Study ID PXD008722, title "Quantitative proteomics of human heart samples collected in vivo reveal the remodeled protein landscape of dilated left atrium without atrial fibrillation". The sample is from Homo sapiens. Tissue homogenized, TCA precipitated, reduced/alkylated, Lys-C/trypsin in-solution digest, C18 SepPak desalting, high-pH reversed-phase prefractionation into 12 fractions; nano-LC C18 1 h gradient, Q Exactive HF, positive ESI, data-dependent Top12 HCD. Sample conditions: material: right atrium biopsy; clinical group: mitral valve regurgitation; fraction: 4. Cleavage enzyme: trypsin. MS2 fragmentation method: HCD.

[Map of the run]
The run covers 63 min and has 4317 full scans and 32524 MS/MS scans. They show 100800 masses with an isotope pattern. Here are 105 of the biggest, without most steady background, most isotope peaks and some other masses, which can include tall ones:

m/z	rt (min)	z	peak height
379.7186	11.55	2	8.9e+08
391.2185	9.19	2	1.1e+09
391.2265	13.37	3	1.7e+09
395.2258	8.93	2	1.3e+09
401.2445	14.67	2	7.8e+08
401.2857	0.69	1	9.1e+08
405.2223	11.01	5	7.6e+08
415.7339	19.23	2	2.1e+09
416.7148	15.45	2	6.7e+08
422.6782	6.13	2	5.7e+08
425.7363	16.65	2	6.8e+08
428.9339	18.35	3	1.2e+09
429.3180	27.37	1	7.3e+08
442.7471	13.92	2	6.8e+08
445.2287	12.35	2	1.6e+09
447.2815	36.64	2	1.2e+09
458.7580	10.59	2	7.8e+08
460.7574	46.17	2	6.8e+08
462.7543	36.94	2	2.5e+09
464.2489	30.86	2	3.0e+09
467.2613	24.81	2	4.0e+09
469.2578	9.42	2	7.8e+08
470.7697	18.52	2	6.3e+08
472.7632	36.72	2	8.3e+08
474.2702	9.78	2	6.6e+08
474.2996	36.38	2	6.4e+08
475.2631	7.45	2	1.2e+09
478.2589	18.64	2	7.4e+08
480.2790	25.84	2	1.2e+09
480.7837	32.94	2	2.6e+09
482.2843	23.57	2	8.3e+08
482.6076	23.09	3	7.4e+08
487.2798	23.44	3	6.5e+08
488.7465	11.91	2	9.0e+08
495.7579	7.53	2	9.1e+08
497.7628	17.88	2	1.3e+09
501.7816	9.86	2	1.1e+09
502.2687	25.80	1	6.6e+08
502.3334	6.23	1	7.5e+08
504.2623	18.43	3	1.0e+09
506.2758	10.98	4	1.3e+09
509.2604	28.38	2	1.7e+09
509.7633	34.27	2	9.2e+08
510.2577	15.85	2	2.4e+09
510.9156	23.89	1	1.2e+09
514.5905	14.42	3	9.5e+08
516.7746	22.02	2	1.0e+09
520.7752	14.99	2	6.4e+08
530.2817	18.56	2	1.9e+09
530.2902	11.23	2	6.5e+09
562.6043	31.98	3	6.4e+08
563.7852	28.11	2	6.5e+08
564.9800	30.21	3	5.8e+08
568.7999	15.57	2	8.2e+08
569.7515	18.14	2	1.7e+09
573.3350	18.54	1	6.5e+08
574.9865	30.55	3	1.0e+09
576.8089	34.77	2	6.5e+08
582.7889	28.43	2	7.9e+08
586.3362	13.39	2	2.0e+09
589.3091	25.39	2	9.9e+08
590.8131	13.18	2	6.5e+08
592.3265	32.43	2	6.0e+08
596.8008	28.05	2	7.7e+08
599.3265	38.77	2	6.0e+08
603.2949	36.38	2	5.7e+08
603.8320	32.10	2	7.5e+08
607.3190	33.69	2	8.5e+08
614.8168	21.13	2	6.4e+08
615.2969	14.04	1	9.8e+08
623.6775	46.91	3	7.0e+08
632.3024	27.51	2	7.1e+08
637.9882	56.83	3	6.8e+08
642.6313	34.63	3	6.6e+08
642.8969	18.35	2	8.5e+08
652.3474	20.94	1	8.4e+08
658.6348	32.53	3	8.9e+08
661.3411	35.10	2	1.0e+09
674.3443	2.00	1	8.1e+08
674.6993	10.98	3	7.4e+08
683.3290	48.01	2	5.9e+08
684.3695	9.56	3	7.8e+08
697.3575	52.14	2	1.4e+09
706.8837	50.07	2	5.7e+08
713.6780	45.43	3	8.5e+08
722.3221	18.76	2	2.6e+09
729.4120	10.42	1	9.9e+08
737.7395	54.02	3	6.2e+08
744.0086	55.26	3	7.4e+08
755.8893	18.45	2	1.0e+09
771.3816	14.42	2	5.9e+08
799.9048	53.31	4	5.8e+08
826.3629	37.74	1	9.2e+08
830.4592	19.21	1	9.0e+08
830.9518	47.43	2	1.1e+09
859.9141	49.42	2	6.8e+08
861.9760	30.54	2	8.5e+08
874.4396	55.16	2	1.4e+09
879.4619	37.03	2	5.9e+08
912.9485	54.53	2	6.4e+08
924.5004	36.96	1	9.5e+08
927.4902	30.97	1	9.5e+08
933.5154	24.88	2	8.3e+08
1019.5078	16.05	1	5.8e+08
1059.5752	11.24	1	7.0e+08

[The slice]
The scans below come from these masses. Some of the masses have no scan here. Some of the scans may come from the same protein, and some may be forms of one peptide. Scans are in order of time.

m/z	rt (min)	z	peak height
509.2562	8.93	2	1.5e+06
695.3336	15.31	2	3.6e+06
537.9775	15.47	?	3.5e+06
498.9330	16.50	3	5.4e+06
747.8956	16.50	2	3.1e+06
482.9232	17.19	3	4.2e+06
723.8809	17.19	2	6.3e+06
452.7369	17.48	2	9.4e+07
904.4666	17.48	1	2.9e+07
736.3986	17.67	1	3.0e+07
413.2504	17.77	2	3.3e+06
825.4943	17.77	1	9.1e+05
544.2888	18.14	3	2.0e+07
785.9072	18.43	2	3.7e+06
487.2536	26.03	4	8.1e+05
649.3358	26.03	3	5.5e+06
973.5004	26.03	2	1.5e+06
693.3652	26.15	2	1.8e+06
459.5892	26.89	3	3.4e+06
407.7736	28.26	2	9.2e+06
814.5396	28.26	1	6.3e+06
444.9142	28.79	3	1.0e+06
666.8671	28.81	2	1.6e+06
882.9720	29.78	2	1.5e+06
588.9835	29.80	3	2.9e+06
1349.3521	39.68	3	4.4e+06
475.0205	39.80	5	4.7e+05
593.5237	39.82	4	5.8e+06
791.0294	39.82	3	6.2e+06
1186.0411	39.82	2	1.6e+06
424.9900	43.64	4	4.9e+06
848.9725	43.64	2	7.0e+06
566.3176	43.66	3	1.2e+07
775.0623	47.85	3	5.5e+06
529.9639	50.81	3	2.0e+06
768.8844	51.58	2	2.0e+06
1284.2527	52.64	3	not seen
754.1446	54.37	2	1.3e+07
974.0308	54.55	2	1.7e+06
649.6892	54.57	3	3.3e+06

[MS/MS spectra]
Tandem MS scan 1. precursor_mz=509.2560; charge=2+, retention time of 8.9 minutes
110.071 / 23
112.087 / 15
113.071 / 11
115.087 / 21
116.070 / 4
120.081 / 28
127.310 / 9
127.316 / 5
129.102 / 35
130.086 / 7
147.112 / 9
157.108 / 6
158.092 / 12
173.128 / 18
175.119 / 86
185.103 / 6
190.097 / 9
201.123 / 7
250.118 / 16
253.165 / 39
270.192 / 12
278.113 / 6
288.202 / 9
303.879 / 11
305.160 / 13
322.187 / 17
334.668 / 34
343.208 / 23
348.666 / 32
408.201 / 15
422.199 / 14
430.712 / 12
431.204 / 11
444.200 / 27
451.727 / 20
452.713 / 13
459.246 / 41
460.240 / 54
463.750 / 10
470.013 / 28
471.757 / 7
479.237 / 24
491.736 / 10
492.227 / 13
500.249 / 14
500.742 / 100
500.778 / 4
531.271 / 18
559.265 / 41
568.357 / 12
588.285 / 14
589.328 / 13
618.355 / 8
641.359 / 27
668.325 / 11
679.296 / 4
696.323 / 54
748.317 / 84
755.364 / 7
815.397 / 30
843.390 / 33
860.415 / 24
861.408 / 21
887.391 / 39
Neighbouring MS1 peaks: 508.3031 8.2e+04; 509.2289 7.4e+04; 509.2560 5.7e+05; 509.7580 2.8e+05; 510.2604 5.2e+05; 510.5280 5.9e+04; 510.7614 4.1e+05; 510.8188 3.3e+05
What it could be:
#1 IRC(+57.02)EHFR (confident, 99%)
Ions assigned:
* 175.119 = y1
* 322.187 = y2
* 459.246 = y3
* 588.285 = y4
* 748.317 = y5
* 452.713 = y6²⁺
* 270.192 = b2
* 559.265 = b4
* 696.323 = b5
* 348.666 = b5²⁺
* 843.390 = b6
* 422.199 = b6²⁺
* 157.108 = y1-H2O
* 158.092 = y1-NH3
* 305.160 = y2-NH3
* 887.391 = y6-NH3
* 444.200 = y6-NH3²⁺
* 253.165 = b2-NH3
* 679.296 = b5-NH3
* 531.271 = a4
* 668.325 = a5
* 815.397 = a6
* 500.249 = precursor-H2O²⁺
* 500.742 = precursor-NH3²⁺
* 110.071 = immonium H
* 112.087 = immonium R-NH3
* 120.081 = immonium F

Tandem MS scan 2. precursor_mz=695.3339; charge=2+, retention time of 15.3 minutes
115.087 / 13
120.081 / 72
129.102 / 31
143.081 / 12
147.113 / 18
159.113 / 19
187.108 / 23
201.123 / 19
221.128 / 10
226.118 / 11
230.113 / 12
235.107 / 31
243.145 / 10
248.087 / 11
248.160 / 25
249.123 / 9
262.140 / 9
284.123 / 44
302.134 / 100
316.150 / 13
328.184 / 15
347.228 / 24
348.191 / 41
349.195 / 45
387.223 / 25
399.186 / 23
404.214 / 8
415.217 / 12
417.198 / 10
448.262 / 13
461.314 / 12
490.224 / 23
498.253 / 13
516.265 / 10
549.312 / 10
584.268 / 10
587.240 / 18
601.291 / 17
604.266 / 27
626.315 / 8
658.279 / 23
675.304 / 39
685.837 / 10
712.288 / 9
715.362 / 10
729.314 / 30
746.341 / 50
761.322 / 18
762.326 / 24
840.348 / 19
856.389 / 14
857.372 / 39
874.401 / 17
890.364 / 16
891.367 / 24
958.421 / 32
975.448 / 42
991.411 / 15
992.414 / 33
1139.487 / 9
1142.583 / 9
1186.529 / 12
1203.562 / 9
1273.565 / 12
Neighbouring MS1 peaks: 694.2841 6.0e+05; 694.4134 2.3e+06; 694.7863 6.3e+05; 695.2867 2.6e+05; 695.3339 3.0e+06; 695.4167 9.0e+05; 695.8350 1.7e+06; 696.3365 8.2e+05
What it could be:
#1 VSDLTQAANKNND (confident, 99%)
Ions assigned:
* 248.087 = y2
* 490.224 = y4
* 604.266 = y5
* 675.304 = y6
* 746.341 = y7
* 874.401 = y8
* 975.448 = y9
* 1203.562 = y11
* 187.108 = b2
* 302.134 = b3
* 415.217 = b4
* 516.265 = b5
* 715.362 = b7
* 1142.583 = b11
* 587.240 = y5-NH3
* 658.279 = y6-NH3
* 729.314 = y7-NH3
* 856.389 = y8-H2O
* 857.372 = y8-NH3
* 958.421 = y9-NH3
* 1186.529 = y11-NH3
* 1273.565 = y12-NH3
* 284.123 = b3-H2O
* 498.253 = b5-H2O
* 626.315 = b6-H2O
* 159.113 = a2
* 387.223 = a4
* 115.087 = internal-AA-CO
* 143.081 = internal-AA
* 230.113 = internal-TQ
* 243.145 = internal-NK
* 316.150 = internal-SDL
* 417.198 = internal-SDLT

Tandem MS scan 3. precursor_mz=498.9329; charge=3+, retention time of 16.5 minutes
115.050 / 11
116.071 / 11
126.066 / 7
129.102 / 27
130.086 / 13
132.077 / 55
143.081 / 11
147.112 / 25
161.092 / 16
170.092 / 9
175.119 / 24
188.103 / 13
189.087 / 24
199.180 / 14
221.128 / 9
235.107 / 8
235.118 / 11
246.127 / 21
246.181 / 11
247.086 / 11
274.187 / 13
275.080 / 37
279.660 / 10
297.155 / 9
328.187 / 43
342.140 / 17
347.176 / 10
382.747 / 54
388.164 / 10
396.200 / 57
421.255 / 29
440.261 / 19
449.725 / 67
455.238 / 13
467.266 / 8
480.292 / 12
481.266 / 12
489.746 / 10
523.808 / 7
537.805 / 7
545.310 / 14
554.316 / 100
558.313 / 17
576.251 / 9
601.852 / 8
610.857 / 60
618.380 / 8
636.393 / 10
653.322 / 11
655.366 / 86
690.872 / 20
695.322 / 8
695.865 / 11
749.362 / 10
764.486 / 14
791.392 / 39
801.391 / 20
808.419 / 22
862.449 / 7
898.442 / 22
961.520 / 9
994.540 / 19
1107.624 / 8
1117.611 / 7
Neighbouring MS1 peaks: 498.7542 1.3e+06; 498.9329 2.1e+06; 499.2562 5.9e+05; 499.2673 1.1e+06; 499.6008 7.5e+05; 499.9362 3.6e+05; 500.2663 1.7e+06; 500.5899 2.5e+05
What it could be:
#1 NC(+57.02)ILDDKRPHVK (confident, 99%)
Ions assigned:
* 147.112 = y1
* 246.181 = y2
* 480.292 = y4
* 636.393 = y5
* 764.486 = y6
* 382.747 = y6²⁺
* 440.261 = y7²⁺
* 994.540 = y8
* 1107.624 = y9
* 554.316 = y9²⁺
* 610.857 = y10²⁺
* 690.872 = y11²⁺
* 275.080 = b2
* 388.164 = b3
* 129.102 = y1-H2O
* 130.086 = y1-NH3
* 545.310 = y9-H2O²⁺
* 601.852 = y10-H2O²⁺
* 247.086 = a2

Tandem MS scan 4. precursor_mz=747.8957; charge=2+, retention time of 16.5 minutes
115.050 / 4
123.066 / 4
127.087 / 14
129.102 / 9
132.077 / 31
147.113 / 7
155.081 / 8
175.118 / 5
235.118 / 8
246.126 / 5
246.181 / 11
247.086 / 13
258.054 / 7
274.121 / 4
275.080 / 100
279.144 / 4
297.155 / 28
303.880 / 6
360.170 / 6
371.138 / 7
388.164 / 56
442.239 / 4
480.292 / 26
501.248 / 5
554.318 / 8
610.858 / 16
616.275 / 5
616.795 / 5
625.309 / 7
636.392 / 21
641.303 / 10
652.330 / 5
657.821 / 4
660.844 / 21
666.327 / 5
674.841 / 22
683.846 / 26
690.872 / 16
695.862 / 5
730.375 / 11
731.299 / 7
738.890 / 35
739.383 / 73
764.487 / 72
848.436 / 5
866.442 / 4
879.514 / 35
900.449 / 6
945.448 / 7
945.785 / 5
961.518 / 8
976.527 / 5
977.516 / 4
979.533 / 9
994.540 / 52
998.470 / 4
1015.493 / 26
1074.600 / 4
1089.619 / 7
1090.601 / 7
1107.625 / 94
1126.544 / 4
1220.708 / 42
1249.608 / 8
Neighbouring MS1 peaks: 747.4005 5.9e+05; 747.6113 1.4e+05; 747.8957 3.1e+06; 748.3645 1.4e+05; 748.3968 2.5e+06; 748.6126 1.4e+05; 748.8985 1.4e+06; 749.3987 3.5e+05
The same neutral mass as scan 3, in a different charge state and at about the same time. Shared peaks include scan 3's y4, y5, y6, y8, y9, y9²⁺, y10²⁺ and y11²⁺.
What it could be:
#1 NC(+57.02)ILDDKRPHVK (confident, 99%)
Ions assigned:
* 147.113 = y1
* 246.181 = y2
* 480.292 = y4
* 636.392 = y5
* 764.487 = y6
* 879.514 = y7
* 994.540 = y8
* 1107.625 = y9
* 554.318 = y9²⁺
* 1220.708 = y10
* 610.858 = y10²⁺
* 690.872 = y11²⁺
* 275.080 = b2
* 388.164 = b3
* 501.248 = b4
* 616.275 = b5
* 731.299 = b6
* 1015.493 = b8
* 1249.608 = b10
* 625.309 = b10²⁺
* 674.841 = b11²⁺
* 129.102 = y1-H2O
* 976.527 = y8-H2O
* 977.516 = y8-NH3
* 1089.619 = y9-H2O
* 1090.601 = y9-NH3
* 258.054 = b2-NH3
* 371.138 = b3-NH3
* 998.470 = b8-NH3
* 616.795 = b10-NH3²⁺
* 666.327 = b11-NH3²⁺
* 247.086 = a2
* 360.170 = a3
* 738.890 = precursor-H2O²⁺
* 739.383 = precursor-NH3²⁺
* 235.118 = internal-PH
* 246.126 = internal-C(+57.02)I-CO
* 274.121 = internal-C(+57.02)I

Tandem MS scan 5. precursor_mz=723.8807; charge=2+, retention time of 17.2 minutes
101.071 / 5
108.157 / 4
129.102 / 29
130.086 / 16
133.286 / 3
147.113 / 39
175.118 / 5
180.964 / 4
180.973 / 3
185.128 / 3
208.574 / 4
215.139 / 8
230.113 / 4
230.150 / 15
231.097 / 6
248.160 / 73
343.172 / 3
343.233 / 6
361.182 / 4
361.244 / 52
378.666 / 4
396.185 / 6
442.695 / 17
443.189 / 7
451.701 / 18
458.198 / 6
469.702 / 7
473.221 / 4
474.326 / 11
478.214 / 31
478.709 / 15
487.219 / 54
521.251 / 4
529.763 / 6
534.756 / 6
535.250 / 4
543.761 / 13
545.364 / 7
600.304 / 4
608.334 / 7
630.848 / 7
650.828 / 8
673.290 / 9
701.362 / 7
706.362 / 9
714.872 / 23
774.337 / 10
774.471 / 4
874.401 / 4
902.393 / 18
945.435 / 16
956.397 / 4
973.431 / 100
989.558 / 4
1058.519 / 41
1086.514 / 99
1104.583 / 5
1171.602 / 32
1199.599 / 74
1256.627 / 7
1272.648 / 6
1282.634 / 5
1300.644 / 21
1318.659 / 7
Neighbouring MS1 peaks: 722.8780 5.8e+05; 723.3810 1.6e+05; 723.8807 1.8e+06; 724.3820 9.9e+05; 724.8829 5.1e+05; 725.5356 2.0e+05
What it could be:
#1 GERDSQTQAILTK (confident, 99%)
Ions assigned:
* 147.113 = y1
* 248.160 = y2
* 361.244 = y3
* 474.326 = y4
* 545.364 = y5
* 774.471 = y7
* 989.558 = y9
* 1104.583 = y10
* 630.848 = y11²⁺
* 343.172 = b3
* 458.198 = b4
* 673.290 = b6
* 774.337 = b7
* 902.393 = b8
* 451.701 = b8²⁺
* 973.431 = b9
* 487.219 = b9²⁺
* 1086.514 = b10
* 543.761 = b10²⁺
* 1199.599 = b11
* 600.304 = b11²⁺
* 1300.644 = b12
* 650.828 = b12²⁺
* 129.102 = y1-H2O
* 130.086 = y1-NH3
* 230.150 = y2-H2O
* 343.233 = y3-H2O
* 378.666 = b7-H2O²⁺
* 442.695 = b8-H2O²⁺
* 443.189 = b8-NH3²⁺
* 956.397 = b9-NH3
* 478.214 = b9-H2O²⁺
* 478.709 = b9-NH3²⁺
* 534.756 = b10-H2O²⁺
* 535.250 = b10-NH3²⁺
* 1282.634 = b12-H2O
* 874.401 = a8
* 945.435 = a9
* 1058.519 = a10
* 1171.602 = a11
* 1272.648 = a12
* 714.872 = precursor-H2O²⁺
* 185.128 = internal-AI
* 215.139 = internal-LT
* 230.113 = internal-QT
* 101.071 = immonium Q

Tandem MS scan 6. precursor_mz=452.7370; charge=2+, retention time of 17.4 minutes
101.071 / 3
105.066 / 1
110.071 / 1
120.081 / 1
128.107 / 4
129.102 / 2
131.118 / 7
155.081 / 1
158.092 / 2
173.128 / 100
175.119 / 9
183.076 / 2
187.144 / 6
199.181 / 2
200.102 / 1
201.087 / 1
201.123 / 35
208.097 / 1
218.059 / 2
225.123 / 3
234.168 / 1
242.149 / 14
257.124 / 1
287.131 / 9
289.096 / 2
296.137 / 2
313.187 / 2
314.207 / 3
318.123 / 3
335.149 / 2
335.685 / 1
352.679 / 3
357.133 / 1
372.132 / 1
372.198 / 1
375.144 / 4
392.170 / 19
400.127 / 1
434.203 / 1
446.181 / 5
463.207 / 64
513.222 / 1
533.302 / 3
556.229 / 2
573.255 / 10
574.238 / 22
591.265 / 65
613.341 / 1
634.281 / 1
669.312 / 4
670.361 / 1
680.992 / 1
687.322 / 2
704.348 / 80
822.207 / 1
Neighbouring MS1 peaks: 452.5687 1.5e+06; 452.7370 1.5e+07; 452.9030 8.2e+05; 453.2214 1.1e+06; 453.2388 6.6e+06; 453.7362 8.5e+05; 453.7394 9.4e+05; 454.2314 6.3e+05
What it could be:
#1 SIIQAGC(+57.02)R (confident, 99%)
Ions assigned:
* 175.119 = y1
* 335.149 = y2
* 392.170 = y3
* 463.207 = y4
* 591.265 = y5
* 296.137 = y5²⁺
* 704.348 = y6
* 352.679 = y6²⁺
* 201.123 = b2
* 314.207 = b3
* 158.092 = y1-NH3
* 318.123 = y2-NH3
* 375.144 = y3-NH3
* 446.181 = y4-NH3
* 574.238 = y5-NH3
* 687.322 = y6-NH3
* 173.128 = a2
* 200.102 = internal-QA
* 218.059 = internal-GC(+57.02)
* 242.149 = internal-IQ
* 257.124 = internal-QAG
* 289.096 = internal-AGC(+57.02)
* 313.187 = internal-IQA
* 101.071 = immonium Q

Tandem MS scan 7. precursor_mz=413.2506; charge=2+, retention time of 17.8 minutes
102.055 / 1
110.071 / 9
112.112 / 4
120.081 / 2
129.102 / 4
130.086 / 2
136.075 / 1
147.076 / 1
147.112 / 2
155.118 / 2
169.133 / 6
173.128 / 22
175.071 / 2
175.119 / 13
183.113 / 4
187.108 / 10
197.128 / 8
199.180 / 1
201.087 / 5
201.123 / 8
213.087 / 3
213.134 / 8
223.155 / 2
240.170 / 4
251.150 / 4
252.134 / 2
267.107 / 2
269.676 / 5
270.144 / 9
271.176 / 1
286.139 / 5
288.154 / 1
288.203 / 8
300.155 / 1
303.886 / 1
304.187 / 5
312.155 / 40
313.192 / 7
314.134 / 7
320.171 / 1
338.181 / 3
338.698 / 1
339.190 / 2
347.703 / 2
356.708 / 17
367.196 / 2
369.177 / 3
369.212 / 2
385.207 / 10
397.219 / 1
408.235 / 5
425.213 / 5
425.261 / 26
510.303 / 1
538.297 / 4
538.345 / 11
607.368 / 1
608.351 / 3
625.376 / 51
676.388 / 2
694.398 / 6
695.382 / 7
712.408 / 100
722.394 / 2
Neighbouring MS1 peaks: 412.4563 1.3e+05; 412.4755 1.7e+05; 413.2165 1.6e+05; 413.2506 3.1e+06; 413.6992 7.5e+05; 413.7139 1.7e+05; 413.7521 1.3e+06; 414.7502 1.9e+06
What it could be:
#1 ISSIHIR (confident, 99%)
Ions assigned:
* 175.119 = y1
* 288.203 = y2
* 425.261 = y3
* 538.345 = y4
* 269.676 = y4²⁺
* 625.376 = y5
* 313.192 = y5²⁺
* 712.408 = y6
* 356.708 = y6²⁺
* 201.123 = b2
* 288.154 = b3
* 538.297 = b5
* 271.176 = y2-NH3
* 408.235 = y3-NH3
* 607.368 = y5-H2O
* 608.351 = y5-NH3
* 304.187 = y5-H2O²⁺
* 694.398 = y6-H2O
* 695.382 = y6-NH3
* 347.703 = y6-H2O²⁺
* 183.113 = b2-H2O
* 270.144 = b3-H2O
* 173.128 = a2
* 510.303 = a5
* 147.076 = internal-SS-CO
* 175.071 = internal-SS
* 223.155 = internal-IH-CO
* 251.150 = internal-IH
* 320.171 = internal-SIH-H2O
* 338.181 = internal-SIH
* 425.213 = internal-SSIH
* 110.071 = immonium H

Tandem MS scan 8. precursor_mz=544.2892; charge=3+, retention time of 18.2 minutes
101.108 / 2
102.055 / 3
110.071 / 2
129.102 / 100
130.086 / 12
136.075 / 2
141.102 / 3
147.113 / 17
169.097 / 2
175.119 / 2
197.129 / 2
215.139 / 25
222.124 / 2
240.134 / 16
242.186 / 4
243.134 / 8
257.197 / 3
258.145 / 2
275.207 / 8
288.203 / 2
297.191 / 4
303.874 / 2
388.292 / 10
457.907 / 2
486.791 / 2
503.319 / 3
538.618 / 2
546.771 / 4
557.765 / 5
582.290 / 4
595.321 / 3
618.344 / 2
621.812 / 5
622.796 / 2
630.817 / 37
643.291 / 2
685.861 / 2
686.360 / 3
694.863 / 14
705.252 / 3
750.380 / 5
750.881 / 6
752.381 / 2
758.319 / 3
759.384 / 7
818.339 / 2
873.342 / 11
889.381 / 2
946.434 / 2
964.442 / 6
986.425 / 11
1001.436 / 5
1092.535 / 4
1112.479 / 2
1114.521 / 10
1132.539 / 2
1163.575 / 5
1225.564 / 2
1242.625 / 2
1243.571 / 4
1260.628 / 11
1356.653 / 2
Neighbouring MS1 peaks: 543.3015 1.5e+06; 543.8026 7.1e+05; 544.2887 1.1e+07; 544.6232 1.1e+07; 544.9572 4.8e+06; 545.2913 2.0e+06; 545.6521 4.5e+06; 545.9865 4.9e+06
What it could be: no confident match

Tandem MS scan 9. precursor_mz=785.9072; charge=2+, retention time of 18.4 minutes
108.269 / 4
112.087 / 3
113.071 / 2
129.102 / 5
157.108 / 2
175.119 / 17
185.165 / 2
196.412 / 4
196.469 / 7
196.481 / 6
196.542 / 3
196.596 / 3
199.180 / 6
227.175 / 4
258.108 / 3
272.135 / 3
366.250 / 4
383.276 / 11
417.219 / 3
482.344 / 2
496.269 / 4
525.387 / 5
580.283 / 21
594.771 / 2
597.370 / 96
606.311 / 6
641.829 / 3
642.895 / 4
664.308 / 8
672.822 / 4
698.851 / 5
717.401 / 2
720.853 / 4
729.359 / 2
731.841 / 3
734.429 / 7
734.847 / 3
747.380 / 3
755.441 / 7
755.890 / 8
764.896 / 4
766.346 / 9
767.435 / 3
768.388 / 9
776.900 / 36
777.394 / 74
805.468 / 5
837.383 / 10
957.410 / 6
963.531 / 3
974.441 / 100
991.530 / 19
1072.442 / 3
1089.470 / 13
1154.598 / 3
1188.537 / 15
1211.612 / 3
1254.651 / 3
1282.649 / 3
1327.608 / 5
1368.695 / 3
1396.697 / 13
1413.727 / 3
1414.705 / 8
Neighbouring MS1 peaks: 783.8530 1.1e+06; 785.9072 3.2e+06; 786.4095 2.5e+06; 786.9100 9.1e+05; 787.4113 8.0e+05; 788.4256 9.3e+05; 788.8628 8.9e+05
What it could be:
#1 IIRVDHAGEYGANR (confident, 99%)
Ions assigned:
* 175.119 = y1
* 417.219 = y4
* 580.283 = y5
* 766.346 = y7
* 837.383 = y8
* 974.441 = y9
* 1089.470 = y10
* 1188.537 = y11
* 594.771 = y11²⁺
* 672.822 = y12²⁺
* 729.359 = y13²⁺
* 227.175 = b2
* 383.276 = b3
* 482.344 = b4
* 597.370 = b5
* 734.429 = b6
* 805.468 = b7
* 991.530 = b9
* 496.269 = b9²⁺
* 1154.598 = b10
* 1211.612 = b11
* 606.311 = b11²⁺
* 1282.649 = b12
* 641.829 = b12²⁺
* 1396.697 = b13
* 698.851 = b13²⁺
* 157.108 = y1-H2O
* 272.135 = y2-NH3
* 957.410 = y9-NH3
* 1072.442 = y10-NH3
* 1327.608 = y12-NH3
* 664.308 = y12-NH3²⁺
* 720.853 = y13-NH3²⁺
* 366.250 = b3-NH3
* 717.401 = b6-NH3
* 199.180 = a2
* 963.531 = a9
* 1254.651 = a12
* 1368.695 = a13
* 776.900 = precursor-H2O²⁺
* 777.394 = precursor-NH3²⁺
* 258.108 = internal-AGE
* 112.087 = immonium R-NH3

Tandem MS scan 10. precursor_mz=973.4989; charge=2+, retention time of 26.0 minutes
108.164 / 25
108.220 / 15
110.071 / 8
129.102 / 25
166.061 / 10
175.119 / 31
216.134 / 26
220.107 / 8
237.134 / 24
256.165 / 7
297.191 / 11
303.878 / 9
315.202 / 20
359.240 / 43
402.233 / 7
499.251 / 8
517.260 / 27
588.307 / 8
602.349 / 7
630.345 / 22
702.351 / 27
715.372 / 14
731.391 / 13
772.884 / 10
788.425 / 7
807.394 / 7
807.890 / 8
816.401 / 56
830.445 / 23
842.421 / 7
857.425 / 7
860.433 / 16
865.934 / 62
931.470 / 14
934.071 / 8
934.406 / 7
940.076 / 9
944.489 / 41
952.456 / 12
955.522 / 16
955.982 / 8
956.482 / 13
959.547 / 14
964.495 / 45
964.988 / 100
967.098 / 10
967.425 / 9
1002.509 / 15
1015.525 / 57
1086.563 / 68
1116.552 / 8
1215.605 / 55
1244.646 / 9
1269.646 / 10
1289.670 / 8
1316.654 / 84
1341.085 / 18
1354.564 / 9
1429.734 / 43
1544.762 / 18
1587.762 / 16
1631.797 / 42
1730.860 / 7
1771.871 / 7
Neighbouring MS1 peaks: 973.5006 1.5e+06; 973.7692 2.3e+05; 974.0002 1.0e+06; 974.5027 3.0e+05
What it could be:
#1 SKVSDLTQ(+0.98)AANKNNDALR (confident, 99%)
Ions assigned:
* 175.119 = y1
* 359.240 = y3
* 588.307 = y5
* 702.351 = y6
* 830.445 = y7
* 944.489 = y8
* 1015.525 = y9
* 1086.563 = y10
* 1215.605 = y11
* 1316.654 = y12
* 1429.734 = y13
* 715.372 = y13²⁺
* 1544.762 = y14
* 772.884 = y14²⁺
* 1631.797 = y15
* 816.401 = y15²⁺
* 1730.860 = y16
* 865.934 = y16²⁺
* 216.134 = b2
* 315.202 = b3
* 402.233 = b4
* 517.260 = b5
* 630.345 = b6
* 731.391 = b7
* 860.433 = b8
* 931.470 = b9
* 1002.509 = b10
* 1116.552 = b11
* 1244.646 = b12
* 1587.762 = b15
* 1771.871 = b17
* 807.394 = y15-H2O²⁺
* 807.890 = y15-NH3²⁺
* 857.425 = y16-NH3²⁺
* 297.191 = b3-H2O
* 499.251 = b5-H2O
* 842.421 = b8-H2O
* 602.349 = a6
* 964.495 = precursor-H2O²⁺
* 964.988 = precursor-NH3²⁺

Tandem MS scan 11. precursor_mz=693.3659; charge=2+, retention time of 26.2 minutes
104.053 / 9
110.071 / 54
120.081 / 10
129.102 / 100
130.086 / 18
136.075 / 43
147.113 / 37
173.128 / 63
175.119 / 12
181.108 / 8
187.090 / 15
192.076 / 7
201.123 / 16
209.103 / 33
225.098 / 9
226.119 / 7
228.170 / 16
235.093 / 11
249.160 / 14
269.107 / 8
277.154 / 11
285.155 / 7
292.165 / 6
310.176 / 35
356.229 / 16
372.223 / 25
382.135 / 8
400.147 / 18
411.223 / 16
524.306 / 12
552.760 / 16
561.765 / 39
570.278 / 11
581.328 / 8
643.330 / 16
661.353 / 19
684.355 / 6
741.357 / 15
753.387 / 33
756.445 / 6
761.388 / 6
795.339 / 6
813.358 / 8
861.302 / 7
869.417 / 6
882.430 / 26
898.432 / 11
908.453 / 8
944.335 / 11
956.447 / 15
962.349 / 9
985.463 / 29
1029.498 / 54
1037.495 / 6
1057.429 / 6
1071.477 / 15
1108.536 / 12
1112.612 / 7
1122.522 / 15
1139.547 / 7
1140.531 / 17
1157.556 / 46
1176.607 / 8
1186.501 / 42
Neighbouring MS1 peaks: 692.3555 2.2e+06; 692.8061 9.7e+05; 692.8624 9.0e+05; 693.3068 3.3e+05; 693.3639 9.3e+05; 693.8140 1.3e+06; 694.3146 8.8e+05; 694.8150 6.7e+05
What it could be:
#1 VKQFEGSTSFVR via the M+1 peak (confident, 99%)
Ions assigned:
* 175.119 = y1
* 753.387 = y7
* 882.430 = y8
* 1029.498 = y9
* 1157.556 = y10
* 643.330 = y11²⁺
* 228.170 = b2
* 356.229 = b3
* 1139.547 = y10-H2O
* 1140.531 = y10-NH3
* 570.278 = y10-H2O²⁺
* 684.355 = precursor-NH3²⁺
* 120.081 = immonium F

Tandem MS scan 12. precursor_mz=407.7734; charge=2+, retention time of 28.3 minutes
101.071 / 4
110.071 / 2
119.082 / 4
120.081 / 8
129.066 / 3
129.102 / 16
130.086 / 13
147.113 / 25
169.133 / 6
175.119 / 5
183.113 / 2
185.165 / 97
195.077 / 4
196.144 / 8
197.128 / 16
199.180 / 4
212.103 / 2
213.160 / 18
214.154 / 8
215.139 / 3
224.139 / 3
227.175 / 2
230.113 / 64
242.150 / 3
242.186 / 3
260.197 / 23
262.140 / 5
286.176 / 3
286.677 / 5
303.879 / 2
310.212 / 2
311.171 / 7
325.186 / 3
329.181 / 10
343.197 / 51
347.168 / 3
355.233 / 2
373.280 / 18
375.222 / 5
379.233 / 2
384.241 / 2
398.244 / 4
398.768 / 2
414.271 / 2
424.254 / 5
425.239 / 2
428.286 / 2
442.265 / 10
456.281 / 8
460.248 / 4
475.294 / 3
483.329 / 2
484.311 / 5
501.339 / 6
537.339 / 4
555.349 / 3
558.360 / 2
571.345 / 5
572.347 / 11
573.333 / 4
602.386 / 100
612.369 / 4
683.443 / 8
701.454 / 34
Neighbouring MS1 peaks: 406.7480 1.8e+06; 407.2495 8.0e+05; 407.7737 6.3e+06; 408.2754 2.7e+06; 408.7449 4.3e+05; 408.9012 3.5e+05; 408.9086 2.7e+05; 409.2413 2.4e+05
What it could be:
#1 LVTQIIK (confident, 99%)
Ions assigned:
* 147.113 = y1
* 260.197 = y2
* 373.280 = y3
* 501.339 = y4
* 602.386 = y5
* 701.454 = y6
* 213.160 = b2
* 442.265 = b4
* 555.349 = b5
* 129.102 = y1-H2O
* 130.086 = y1-NH3
* 242.186 = y2-H2O
* 483.329 = y4-H2O
* 484.311 = y4-NH3
* 683.443 = y6-H2O
* 424.254 = b4-H2O
* 425.239 = b4-NH3
* 537.339 = b5-H2O
* 185.165 = a2
* 414.271 = a4
* 398.768 = precursor-H2O²⁺
* 199.180 = internal-II-CO
* 212.103 = internal-TQ-H2O
* 214.154 = internal-QI-CO
* 227.175 = internal-II
* 230.113 = internal-TQ
* 242.150 = internal-QI
* 311.171 = internal-VTQ-H2O
* 325.186 = internal-TQI-H2O
* 329.181 = internal-VTQ
* 343.197 = internal-TQI
* 355.233 = internal-QII
* 456.281 = internal-TQII
* 101.071 = immonium Q

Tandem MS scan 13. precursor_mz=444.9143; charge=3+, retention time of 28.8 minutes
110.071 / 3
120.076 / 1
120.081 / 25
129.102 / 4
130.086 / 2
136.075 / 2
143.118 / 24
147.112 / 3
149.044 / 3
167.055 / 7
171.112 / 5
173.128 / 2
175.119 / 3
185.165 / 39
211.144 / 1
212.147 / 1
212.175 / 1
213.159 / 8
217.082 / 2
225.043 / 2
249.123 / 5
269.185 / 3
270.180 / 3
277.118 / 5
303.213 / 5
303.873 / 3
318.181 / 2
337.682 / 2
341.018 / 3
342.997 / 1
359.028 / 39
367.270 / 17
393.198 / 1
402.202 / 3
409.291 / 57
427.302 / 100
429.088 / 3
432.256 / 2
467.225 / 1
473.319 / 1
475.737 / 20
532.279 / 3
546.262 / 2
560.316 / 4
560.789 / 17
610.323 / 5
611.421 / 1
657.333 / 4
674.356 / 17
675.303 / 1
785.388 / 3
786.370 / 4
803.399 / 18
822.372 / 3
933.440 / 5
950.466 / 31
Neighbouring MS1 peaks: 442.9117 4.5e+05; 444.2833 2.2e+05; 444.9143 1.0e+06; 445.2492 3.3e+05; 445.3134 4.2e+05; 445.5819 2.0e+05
What it could be:
#1 LVGIFENQERK (confident, 99%)
Ions assigned:
* 147.112 = y1
* 303.213 = y2
* 432.256 = y3
* 560.316 = y4
* 674.356 = y5
* 337.682 = y5²⁺
* 803.399 = y6
* 402.202 = y6²⁺
* 950.466 = y7
* 475.737 = y7²⁺
* 532.279 = y8²⁺
* 560.789 = y9²⁺
* 610.323 = y10²⁺
* 213.159 = b2
* 270.180 = b3
* 129.102 = y1-H2O
* 130.086 = y1-NH3
* 657.333 = y5-NH3
* 785.388 = y6-H2O
* 786.370 = y6-NH3
* 393.198 = y6-H2O²⁺
* 933.440 = y7-NH3
* 467.225 = y7-NH3²⁺
* 185.165 = a2
* 143.118 = internal-GI-CO
* 171.112 = internal-GI
* 249.123 = internal-FE-CO
* 277.118 = internal-FE
* 318.181 = internal-GIF
* 120.081 = immonium F

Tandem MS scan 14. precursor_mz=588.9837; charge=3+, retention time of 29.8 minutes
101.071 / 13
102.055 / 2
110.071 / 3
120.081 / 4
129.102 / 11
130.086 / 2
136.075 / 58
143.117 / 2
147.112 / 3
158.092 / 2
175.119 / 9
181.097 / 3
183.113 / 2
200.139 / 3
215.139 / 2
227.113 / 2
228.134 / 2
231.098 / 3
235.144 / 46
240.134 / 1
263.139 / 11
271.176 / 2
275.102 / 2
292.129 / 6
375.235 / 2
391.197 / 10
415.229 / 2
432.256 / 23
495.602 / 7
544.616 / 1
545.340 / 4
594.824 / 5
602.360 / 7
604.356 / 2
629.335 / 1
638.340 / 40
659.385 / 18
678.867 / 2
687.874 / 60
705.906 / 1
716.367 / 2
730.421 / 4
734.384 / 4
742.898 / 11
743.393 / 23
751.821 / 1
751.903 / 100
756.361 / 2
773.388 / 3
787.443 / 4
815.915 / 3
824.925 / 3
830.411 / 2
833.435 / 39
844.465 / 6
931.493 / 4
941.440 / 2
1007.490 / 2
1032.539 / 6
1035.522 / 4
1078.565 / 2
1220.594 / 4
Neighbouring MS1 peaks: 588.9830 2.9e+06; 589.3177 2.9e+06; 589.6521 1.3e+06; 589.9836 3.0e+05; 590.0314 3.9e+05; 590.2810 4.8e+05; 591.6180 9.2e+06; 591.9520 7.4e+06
What it could be:
#1 VYQVSRTSGGAGGLGSLR (confident, 99%)
Ions assigned:
* 175.119 = y1
* 375.235 = y3
* 432.256 = y4
* 545.340 = y5
* 602.360 = y6
* 659.385 = y7
* 730.421 = y8
* 787.443 = y9
* 844.465 = y10
* 931.493 = y11
* 1032.539 = y12
* 594.824 = y13²⁺
* 638.340 = y14²⁺
* 687.874 = y15²⁺
* 751.903 = y16²⁺
* 833.435 = y17²⁺
* 263.139 = b2
* 391.197 = b3
* 1035.522 = b10
* 1220.594 = b13
* 158.092 = y1-NH3
* 271.176 = y2-NH3
* 415.229 = y4-NH3
* 629.335 = y14-H2O²⁺
* 678.867 = y15-H2O²⁺
* 742.898 = y16-H2O²⁺
* 743.393 = y16-NH3²⁺
* 824.925 = y17-NH3²⁺
* 716.367 = b6-NH3
* 235.144 = a2
* 200.139 = internal-QV-CO
* 228.134 = internal-QV
* 292.129 = internal-YQ
* 101.071 = immonium Q
* 136.075 = immonium Y

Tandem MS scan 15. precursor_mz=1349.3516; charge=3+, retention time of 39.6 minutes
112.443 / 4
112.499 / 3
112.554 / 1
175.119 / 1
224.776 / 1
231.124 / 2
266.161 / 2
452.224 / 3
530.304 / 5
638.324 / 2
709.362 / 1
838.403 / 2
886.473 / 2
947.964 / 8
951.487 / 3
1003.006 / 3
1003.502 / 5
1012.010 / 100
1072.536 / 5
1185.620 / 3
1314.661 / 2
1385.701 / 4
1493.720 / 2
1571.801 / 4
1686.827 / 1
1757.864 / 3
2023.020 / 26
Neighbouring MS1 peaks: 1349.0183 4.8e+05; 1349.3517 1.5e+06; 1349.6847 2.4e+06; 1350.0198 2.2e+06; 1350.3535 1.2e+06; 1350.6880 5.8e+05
What it could be: unassigned

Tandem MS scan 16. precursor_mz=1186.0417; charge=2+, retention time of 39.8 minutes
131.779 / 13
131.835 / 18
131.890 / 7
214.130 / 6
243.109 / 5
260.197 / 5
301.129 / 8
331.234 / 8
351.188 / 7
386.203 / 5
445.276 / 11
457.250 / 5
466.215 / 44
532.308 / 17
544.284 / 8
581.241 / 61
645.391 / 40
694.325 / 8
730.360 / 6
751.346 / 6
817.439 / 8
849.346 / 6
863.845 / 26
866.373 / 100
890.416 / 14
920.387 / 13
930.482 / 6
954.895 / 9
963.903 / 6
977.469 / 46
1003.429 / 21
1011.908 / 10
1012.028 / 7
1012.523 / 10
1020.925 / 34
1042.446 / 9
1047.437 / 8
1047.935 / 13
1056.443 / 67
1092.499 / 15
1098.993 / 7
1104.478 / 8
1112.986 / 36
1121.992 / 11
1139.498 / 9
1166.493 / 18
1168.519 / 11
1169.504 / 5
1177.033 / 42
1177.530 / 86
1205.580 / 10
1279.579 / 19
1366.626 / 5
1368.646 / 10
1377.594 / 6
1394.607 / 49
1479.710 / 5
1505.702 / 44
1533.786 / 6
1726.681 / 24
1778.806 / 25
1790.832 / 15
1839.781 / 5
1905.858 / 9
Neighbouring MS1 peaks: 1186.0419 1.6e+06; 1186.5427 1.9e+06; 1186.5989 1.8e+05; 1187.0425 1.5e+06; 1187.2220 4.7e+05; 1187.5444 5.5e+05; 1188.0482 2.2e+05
What it could be:
#1 RGHDDLGDHYLDC(+57.02)GDLSNALK (confident, 99%)
Ions assigned:
* 260.197 = y2
* 331.234 = y3
* 445.276 = y4
* 532.308 = y5
* 645.391 = y6
* 817.439 = y8
* 977.469 = y9
* 1092.499 = y10
* 1205.580 = y11
* 1368.646 = y12
* 1505.702 = y13
* 1790.832 = y16
* 1905.858 = y17
* 214.130 = b2
* 351.188 = b3
* 466.215 = b4
* 581.241 = b5
* 694.325 = b6
* 751.346 = b7
* 866.373 = b8
* 1003.429 = b9
* 1166.493 = b10
* 1279.579 = b11
* 1394.607 = b12
* 1726.681 = b15
* 863.845 = b15²⁺
* 1839.781 = b16
* 920.387 = b16²⁺
* 963.903 = b17²⁺
* 1020.925 = b18²⁺
* 1056.443 = b19²⁺
* 1112.986 = b20²⁺
* 849.346 = b8-NH3
* 954.895 = b17-H2O²⁺
* 1047.437 = b19-H2O²⁺
* 1047.935 = b19-NH3²⁺
* 1104.478 = b20-NH3²⁺
* 1177.033 = precursor-H2O²⁺
* 1177.530 = precursor-NH3²⁺
* 301.129 = internal-HY
* 386.203 = internal-LSNA

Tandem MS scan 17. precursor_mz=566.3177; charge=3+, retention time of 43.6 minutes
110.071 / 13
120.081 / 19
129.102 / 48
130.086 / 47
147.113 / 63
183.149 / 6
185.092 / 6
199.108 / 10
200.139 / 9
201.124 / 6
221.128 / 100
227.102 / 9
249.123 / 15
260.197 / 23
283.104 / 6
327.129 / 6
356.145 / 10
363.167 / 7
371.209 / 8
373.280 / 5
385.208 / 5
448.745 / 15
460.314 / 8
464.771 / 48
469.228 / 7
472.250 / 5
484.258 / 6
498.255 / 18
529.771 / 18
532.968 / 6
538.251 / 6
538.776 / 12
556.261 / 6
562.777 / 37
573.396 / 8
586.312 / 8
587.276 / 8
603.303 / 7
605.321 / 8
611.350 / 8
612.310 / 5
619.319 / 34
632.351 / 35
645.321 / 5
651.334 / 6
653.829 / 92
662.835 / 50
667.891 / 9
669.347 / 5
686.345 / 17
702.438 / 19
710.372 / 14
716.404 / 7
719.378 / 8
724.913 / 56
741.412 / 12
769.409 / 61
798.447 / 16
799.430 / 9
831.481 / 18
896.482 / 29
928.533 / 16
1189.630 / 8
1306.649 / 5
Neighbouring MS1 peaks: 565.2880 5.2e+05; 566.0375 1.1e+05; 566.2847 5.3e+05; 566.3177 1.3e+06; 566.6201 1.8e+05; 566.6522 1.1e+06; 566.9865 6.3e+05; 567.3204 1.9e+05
What it could be:
#1 TFNIRHPEELSLLK (confident, 99%)
Ions assigned:
* 147.113 = y1
* 260.197 = y2
* 373.280 = y3
* 460.314 = y4
* 573.396 = y5
* 702.438 = y6
* 831.481 = y7
* 928.533 = y8
* 464.771 = y8²⁺
* 611.350 = y10²⁺
* 667.891 = y11²⁺
* 724.913 = y12²⁺
* 798.447 = y13²⁺
* 249.123 = b2
* 363.167 = b3
* 632.351 = b5
* 769.409 = b6
* 385.208 = b6²⁺
* 498.255 = b8²⁺
* 562.777 = b9²⁺
* 619.319 = b10²⁺
* 662.835 = b11²⁺
* 719.378 = b12²⁺
* 129.102 = y1-H2O
* 130.086 = y1-NH3
* 716.404 = y12-NH3²⁺
* 1306.649 = b11-H2O
* 653.829 = b11-H2O²⁺
* 710.372 = b12-H2O²⁺
* 221.128 = a2
* 741.412 = a6
* 199.108 = internal-PE-CO
* 201.124 = internal-LS
* 227.102 = internal-PE
* 356.145 = internal-PEE
* 469.228 = internal-PEEL
* 556.261 = internal-PEELS
* 669.347 = internal-PEELSL
* 110.071 = immonium H
* 120.081 = immonium F

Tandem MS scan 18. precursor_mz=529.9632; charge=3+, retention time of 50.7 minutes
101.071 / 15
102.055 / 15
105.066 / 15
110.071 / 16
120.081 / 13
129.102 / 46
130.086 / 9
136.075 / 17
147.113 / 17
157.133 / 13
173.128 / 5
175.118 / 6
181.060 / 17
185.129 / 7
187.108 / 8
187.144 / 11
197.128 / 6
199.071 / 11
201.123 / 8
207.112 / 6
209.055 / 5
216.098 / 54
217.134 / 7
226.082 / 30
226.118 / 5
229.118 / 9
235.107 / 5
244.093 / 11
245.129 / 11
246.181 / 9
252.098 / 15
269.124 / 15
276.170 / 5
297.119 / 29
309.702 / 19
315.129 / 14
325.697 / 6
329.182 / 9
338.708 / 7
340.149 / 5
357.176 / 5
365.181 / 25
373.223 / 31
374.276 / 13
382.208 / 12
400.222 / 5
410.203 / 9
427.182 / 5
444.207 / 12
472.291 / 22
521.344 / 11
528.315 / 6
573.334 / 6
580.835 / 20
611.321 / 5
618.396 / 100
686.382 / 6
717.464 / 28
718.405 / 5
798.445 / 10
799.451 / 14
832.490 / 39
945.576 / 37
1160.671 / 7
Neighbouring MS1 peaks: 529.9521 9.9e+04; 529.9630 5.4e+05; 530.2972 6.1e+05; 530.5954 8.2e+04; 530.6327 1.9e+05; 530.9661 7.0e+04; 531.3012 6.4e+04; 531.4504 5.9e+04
What it could be:
#1 ENALSQLDVPFKVK (confident, 99%)
Ions assigned:
* 147.113 = y1
* 246.181 = y2
* 374.276 = y3
* 521.344 = y4
* 618.396 = y5
* 309.702 = y5²⁺
* 717.464 = y6
* 832.490 = y7
* 945.576 = y8
* 1160.671 = y10
* 580.835 = y10²⁺
* 244.093 = b2
* 315.129 = b3
* 129.102 = y1-H2O
* 130.086 = y1-NH3
* 528.315 = y9-H2O²⁺
* 226.082 = b2-H2O
* 297.119 = b3-H2O
* 410.203 = b4-H2O
* 102.055 = a1
* 216.098 = a2
* 157.133 = internal-AL-CO
* 173.128 = internal-LS-CO
* 185.129 = internal-AL
* 197.128 = internal-VP
* 201.123 = internal-LS
* 217.134 = internal-PF-CO
* 229.118 = internal-LD
* 245.129 = internal-PF
* 276.170 = internal-FK
* 329.182 = internal-LSQ
* 357.176 = internal-QLD
* 373.223 = internal-PFK
* 444.207 = internal-SQLD
* 472.291 = internal-VPFK
* 101.071 = immonium Q
* 120.081 = immonium F

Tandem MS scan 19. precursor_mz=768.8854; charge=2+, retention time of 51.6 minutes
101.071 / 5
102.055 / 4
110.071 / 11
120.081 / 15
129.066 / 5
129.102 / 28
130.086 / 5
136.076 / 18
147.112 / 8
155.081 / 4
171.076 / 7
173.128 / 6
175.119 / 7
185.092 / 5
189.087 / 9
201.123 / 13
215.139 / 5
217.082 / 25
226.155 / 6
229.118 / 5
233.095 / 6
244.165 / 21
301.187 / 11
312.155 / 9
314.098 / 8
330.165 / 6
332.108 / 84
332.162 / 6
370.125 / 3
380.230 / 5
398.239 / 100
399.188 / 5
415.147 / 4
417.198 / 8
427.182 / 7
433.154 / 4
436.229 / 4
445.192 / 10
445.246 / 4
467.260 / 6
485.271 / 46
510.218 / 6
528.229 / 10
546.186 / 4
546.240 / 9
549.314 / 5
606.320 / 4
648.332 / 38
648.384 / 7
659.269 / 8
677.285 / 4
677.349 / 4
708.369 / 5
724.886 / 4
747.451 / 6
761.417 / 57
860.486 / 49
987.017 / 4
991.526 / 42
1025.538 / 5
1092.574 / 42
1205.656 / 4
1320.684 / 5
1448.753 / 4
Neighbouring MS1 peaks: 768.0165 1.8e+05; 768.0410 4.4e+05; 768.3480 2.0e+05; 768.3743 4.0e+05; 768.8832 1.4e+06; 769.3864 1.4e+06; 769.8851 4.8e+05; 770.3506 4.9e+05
What it could be:
#1 TDDLTMVLYSPGPK (confident, 99%)
Ions assigned:
* 147.112 = y1
* 244.165 = y2
* 301.187 = y3
* 398.239 = y4
* 485.271 = y5
* 648.332 = y6
* 761.417 = y7
* 860.486 = y8
* 991.526 = y9
* 1092.574 = y10
* 1205.656 = y11
* 1320.684 = y12
* 217.082 = b2
* 332.108 = b3
* 445.192 = b4
* 546.240 = b5
* 677.285 = b6
* 129.102 = y1-H2O
* 130.086 = y1-NH3
* 226.155 = y2-H2O
* 380.230 = y4-H2O
* 467.260 = y5-H2O
* 314.098 = b3-H2O
* 427.182 = b4-H2O
* 528.229 = b5-H2O
* 659.269 = b6-H2O
* 189.087 = a2
* 417.198 = a4
* 155.081 = internal-PG
* 185.092 = internal-SP
* 201.123 = internal-DL-CO
* 215.139 = internal-LT
* 229.118 = internal-DL
* 233.095 = internal-TM
* 312.155 = internal-DLT-H2O
* 330.165 = internal-DLT
* 332.162 = internal-TMV
* 445.246 = internal-LTMV
* 136.076 = immonium Y

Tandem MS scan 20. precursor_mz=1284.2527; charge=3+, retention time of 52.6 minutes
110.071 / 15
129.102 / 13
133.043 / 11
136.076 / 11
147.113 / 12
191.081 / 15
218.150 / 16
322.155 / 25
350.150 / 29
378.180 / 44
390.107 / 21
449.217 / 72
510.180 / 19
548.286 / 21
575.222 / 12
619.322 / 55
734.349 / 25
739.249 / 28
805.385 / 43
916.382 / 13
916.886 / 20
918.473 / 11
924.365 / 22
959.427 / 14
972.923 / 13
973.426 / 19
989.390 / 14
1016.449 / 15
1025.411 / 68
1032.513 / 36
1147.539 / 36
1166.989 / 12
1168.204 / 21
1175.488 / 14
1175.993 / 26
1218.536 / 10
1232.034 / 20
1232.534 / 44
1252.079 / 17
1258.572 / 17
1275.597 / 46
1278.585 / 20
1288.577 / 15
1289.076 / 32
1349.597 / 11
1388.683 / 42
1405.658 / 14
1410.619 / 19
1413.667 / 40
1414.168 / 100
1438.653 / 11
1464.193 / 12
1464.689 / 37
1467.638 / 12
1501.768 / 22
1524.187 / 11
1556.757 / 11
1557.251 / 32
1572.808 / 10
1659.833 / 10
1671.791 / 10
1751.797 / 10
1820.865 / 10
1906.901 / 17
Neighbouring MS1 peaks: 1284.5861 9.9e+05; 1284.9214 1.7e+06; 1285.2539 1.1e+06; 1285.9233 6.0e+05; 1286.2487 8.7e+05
What it could be:
#1 YWC(+57.02)NDGKTPGAVNAC(+57.02)HLSC(+57.02)SALLQDNIADAVAC(+57.02)AK (confident, 99%)
Ions assigned:
* 147.113 = y1
* 218.150 = y2
* 378.180 = y3
* 449.217 = y4
* 548.286 = y5
* 619.322 = y6
* 734.349 = y7
* 805.385 = y8
* 918.473 = y9
* 1032.513 = y10
* 1147.539 = y11
* 1275.597 = y12
* 1388.683 = y13
* 1501.768 = y14
* 1572.808 = y15
* 1659.833 = y16
* 1906.901 = y18
* 1413.667 = y27²⁺
* 1464.193 = y28²⁺
* 1556.757 = y30²⁺
* 350.150 = b2
* 510.180 = b3
* 739.249 = b5
* 924.365 = b7
* 1025.411 = b8
* 1349.597 = b12
* 916.382 = b16²⁺
* 972.923 = b17²⁺
* 1016.449 = b18²⁺
* 1175.488 = b21²⁺
* 1232.034 = b22²⁺
* 1288.577 = b23²⁺
* 129.102 = y1-H2O
* 1258.572 = y12-NH3
* 1166.989 = b21-NH3²⁺
* 322.155 = a2
* 1278.585 = precursor-NH3³⁺
* 390.107 = internal-C(+57.02)ND
* 110.071 = immonium H
* 133.043 = immonium C(cam)
* 136.076 = immonium Y
* 916.886 = b16²⁺ M+1
* 973.426 = b17²⁺ M+1
* 1175.993 = b21²⁺ M+1
* 1232.534 = b22²⁺ M+1
* 1289.076 = b23²⁺ M+1
* 1414.168 = y27²⁺ M+1
* 1464.689 = y28²⁺ M+1
* 1557.251 = y30²⁺ M+1

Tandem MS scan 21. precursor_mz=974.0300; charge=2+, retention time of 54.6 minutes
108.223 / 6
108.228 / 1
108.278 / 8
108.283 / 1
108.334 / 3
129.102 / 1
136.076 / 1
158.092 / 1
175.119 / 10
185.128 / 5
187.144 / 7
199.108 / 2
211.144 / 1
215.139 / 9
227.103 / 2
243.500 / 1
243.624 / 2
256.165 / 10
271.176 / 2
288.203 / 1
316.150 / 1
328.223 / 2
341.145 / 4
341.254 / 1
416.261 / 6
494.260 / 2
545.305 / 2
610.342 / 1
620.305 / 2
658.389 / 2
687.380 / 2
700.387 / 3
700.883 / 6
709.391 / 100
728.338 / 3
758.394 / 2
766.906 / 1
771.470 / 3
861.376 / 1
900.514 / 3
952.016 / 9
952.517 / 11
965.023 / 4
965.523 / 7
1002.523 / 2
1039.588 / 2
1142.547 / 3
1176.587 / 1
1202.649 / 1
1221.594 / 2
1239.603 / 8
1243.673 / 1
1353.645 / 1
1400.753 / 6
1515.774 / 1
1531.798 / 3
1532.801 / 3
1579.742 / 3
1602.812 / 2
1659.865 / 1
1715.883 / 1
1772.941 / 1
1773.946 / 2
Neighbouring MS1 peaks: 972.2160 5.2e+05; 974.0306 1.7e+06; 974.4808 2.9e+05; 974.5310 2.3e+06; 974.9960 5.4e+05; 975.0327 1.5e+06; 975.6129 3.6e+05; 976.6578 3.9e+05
What it could be:
#1 TLLSDPTYRELIEQLR (confident, 99%)
Ions assigned:
* 175.119 = y1
* 288.203 = y2
* 416.261 = y3
* 545.305 = y4
* 658.389 = y5
* 771.470 = y6
* 900.514 = y7
* 610.342 = y9²⁺
* 709.391 = y11²⁺
* 1532.801 = y12
* 766.906 = y12²⁺
* 215.139 = b2
* 328.223 = b3
* 1176.587 = b10
* 1531.798 = b13
* 1659.865 = b14
* 1772.941 = b15
* 158.092 = y1-NH3
* 271.176 = y2-NH3
* 1039.588 = y8-NH3
* 1202.649 = y9-NH3
* 1400.753 = y11-NH3
* 700.387 = y11-H2O²⁺
* 700.883 = y11-NH3²⁺
* 1515.774 = y12-NH3
* 758.394 = y12-NH3²⁺
* 1602.812 = y13-NH3
* 1715.883 = y14-NH3
* 187.144 = a2
* 965.023 = precursor-H2O²⁺
* 965.523 = precursor-NH3²⁺
* 199.108 = internal-PT
* 316.150 = internal-LSD
* 136.076 = immonium Y
* 1773.946 = b15 M+1

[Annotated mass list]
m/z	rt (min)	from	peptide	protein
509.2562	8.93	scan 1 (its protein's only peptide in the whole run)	IRC(+57.02)EHFR	RCBTB1 (or a close relative) (rests on one peptide)
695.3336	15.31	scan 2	VSDLTQAANKNND	DES
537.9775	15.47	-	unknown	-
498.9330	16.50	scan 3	NC(+57.02)ILDDKRPHVK	VPS13A
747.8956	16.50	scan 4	NC(+57.02)ILDDKRPHVK	VPS13A
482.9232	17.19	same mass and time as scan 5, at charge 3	GERDSQTQAILTK	GPS1
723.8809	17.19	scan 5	GERDSQTQAILTK	GPS1
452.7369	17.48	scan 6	SIIQAGC(+57.02)R	COQ7
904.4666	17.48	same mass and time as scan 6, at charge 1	SIIQAGC(+57.02)R	COQ7
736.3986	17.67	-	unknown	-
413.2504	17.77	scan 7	ISSIHIR	VPS13A
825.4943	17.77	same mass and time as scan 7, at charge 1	ISSIHIR	VPS13A
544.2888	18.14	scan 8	unknown	-
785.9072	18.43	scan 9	IIRVDHAGEYGANR	COQ7
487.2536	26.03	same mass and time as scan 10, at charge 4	SKVSDLTQ(+0.98)AANKNNDALR	DES
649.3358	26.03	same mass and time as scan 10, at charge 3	SKVSDLTQ(+0.98)AANKNNDALR	DES
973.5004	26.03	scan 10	SKVSDLTQ(+0.98)AANKNNDALR	DES
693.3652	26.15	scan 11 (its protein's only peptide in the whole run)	VKQFEGSTSFVR via the M+1 peak	STXBP6 (rests on one peptide)
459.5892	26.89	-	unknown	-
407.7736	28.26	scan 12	LVTQIIK	VPS13A
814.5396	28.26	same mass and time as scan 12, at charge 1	LVTQIIK	VPS13A
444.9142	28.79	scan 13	LVGIFENQERK	NUDT3
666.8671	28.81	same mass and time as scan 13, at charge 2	LVGIFENQERK	NUDT3
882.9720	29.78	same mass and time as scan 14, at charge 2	VYQVSRTSGGAGGLGSLR	DES
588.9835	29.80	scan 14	VYQVSRTSGGAGGLGSLR	DES
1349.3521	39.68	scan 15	unknown	-
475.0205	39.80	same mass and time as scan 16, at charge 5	RGHDDLGDHYLDC(+57.02)GDLSNALK	GPS1
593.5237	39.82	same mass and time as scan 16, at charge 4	RGHDDLGDHYLDC(+57.02)GDLSNALK	GPS1
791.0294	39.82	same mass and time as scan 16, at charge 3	RGHDDLGDHYLDC(+57.02)GDLSNALK	GPS1
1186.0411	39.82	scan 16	RGHDDLGDHYLDC(+57.02)GDLSNALK	GPS1
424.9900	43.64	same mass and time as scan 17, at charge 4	TFNIRHPEELSLLK	FERMT2
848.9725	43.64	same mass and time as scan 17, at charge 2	TFNIRHPEELSLLK	FERMT2
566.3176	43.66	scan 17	TFNIRHPEELSLLK	FERMT2
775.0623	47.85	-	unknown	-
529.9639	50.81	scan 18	ENALSQLDVPFKVK	VPS13A
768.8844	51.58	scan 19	TDDLTMVLYSPGPK	VPS13A
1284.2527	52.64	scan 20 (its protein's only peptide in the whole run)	YWC(+57.02)NDGKTPGAVNAC(+57.02)HLSC(+57.02)SALLQDNIADAVAC(+57.02)AK	LYZ (rests on one peptide)
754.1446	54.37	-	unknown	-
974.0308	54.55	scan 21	TLLSDPTYRELIEQLR	STIP1
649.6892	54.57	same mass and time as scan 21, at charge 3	TLLSDPTYRELIEQLR	STIP1

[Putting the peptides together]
- Scans 2, 10 and 14: 3 peptides of Desmin (DES, P17661). These scans cover residues 53-70 and 298-315 of its 470 residues.
- Scans 3, 4, 7, 12, 18 and 19: 5 peptides of Intermembrane lipid transfer protein VPS13A (VPS13A, Q96RL7). These scans cover residues 45-58, 143-149, 155-161, 1400-1413 and 1455-1466 of its 3174 residues.
- Scans 5 and 16: 2 peptides of COP9 signalosome complex subunit 1 (GPS1, Q13098). These scans cover residues 163-183 and 236-248 of its 491 residues.
- Scans 6 and 9: 2 peptides of NADPH-dependent 3-demethoxyubiquinone 3-hydroxylase, mitochondrial (COQ7, Q99807). These scans cover residues 52-65 and 201-208 of its 217 residues.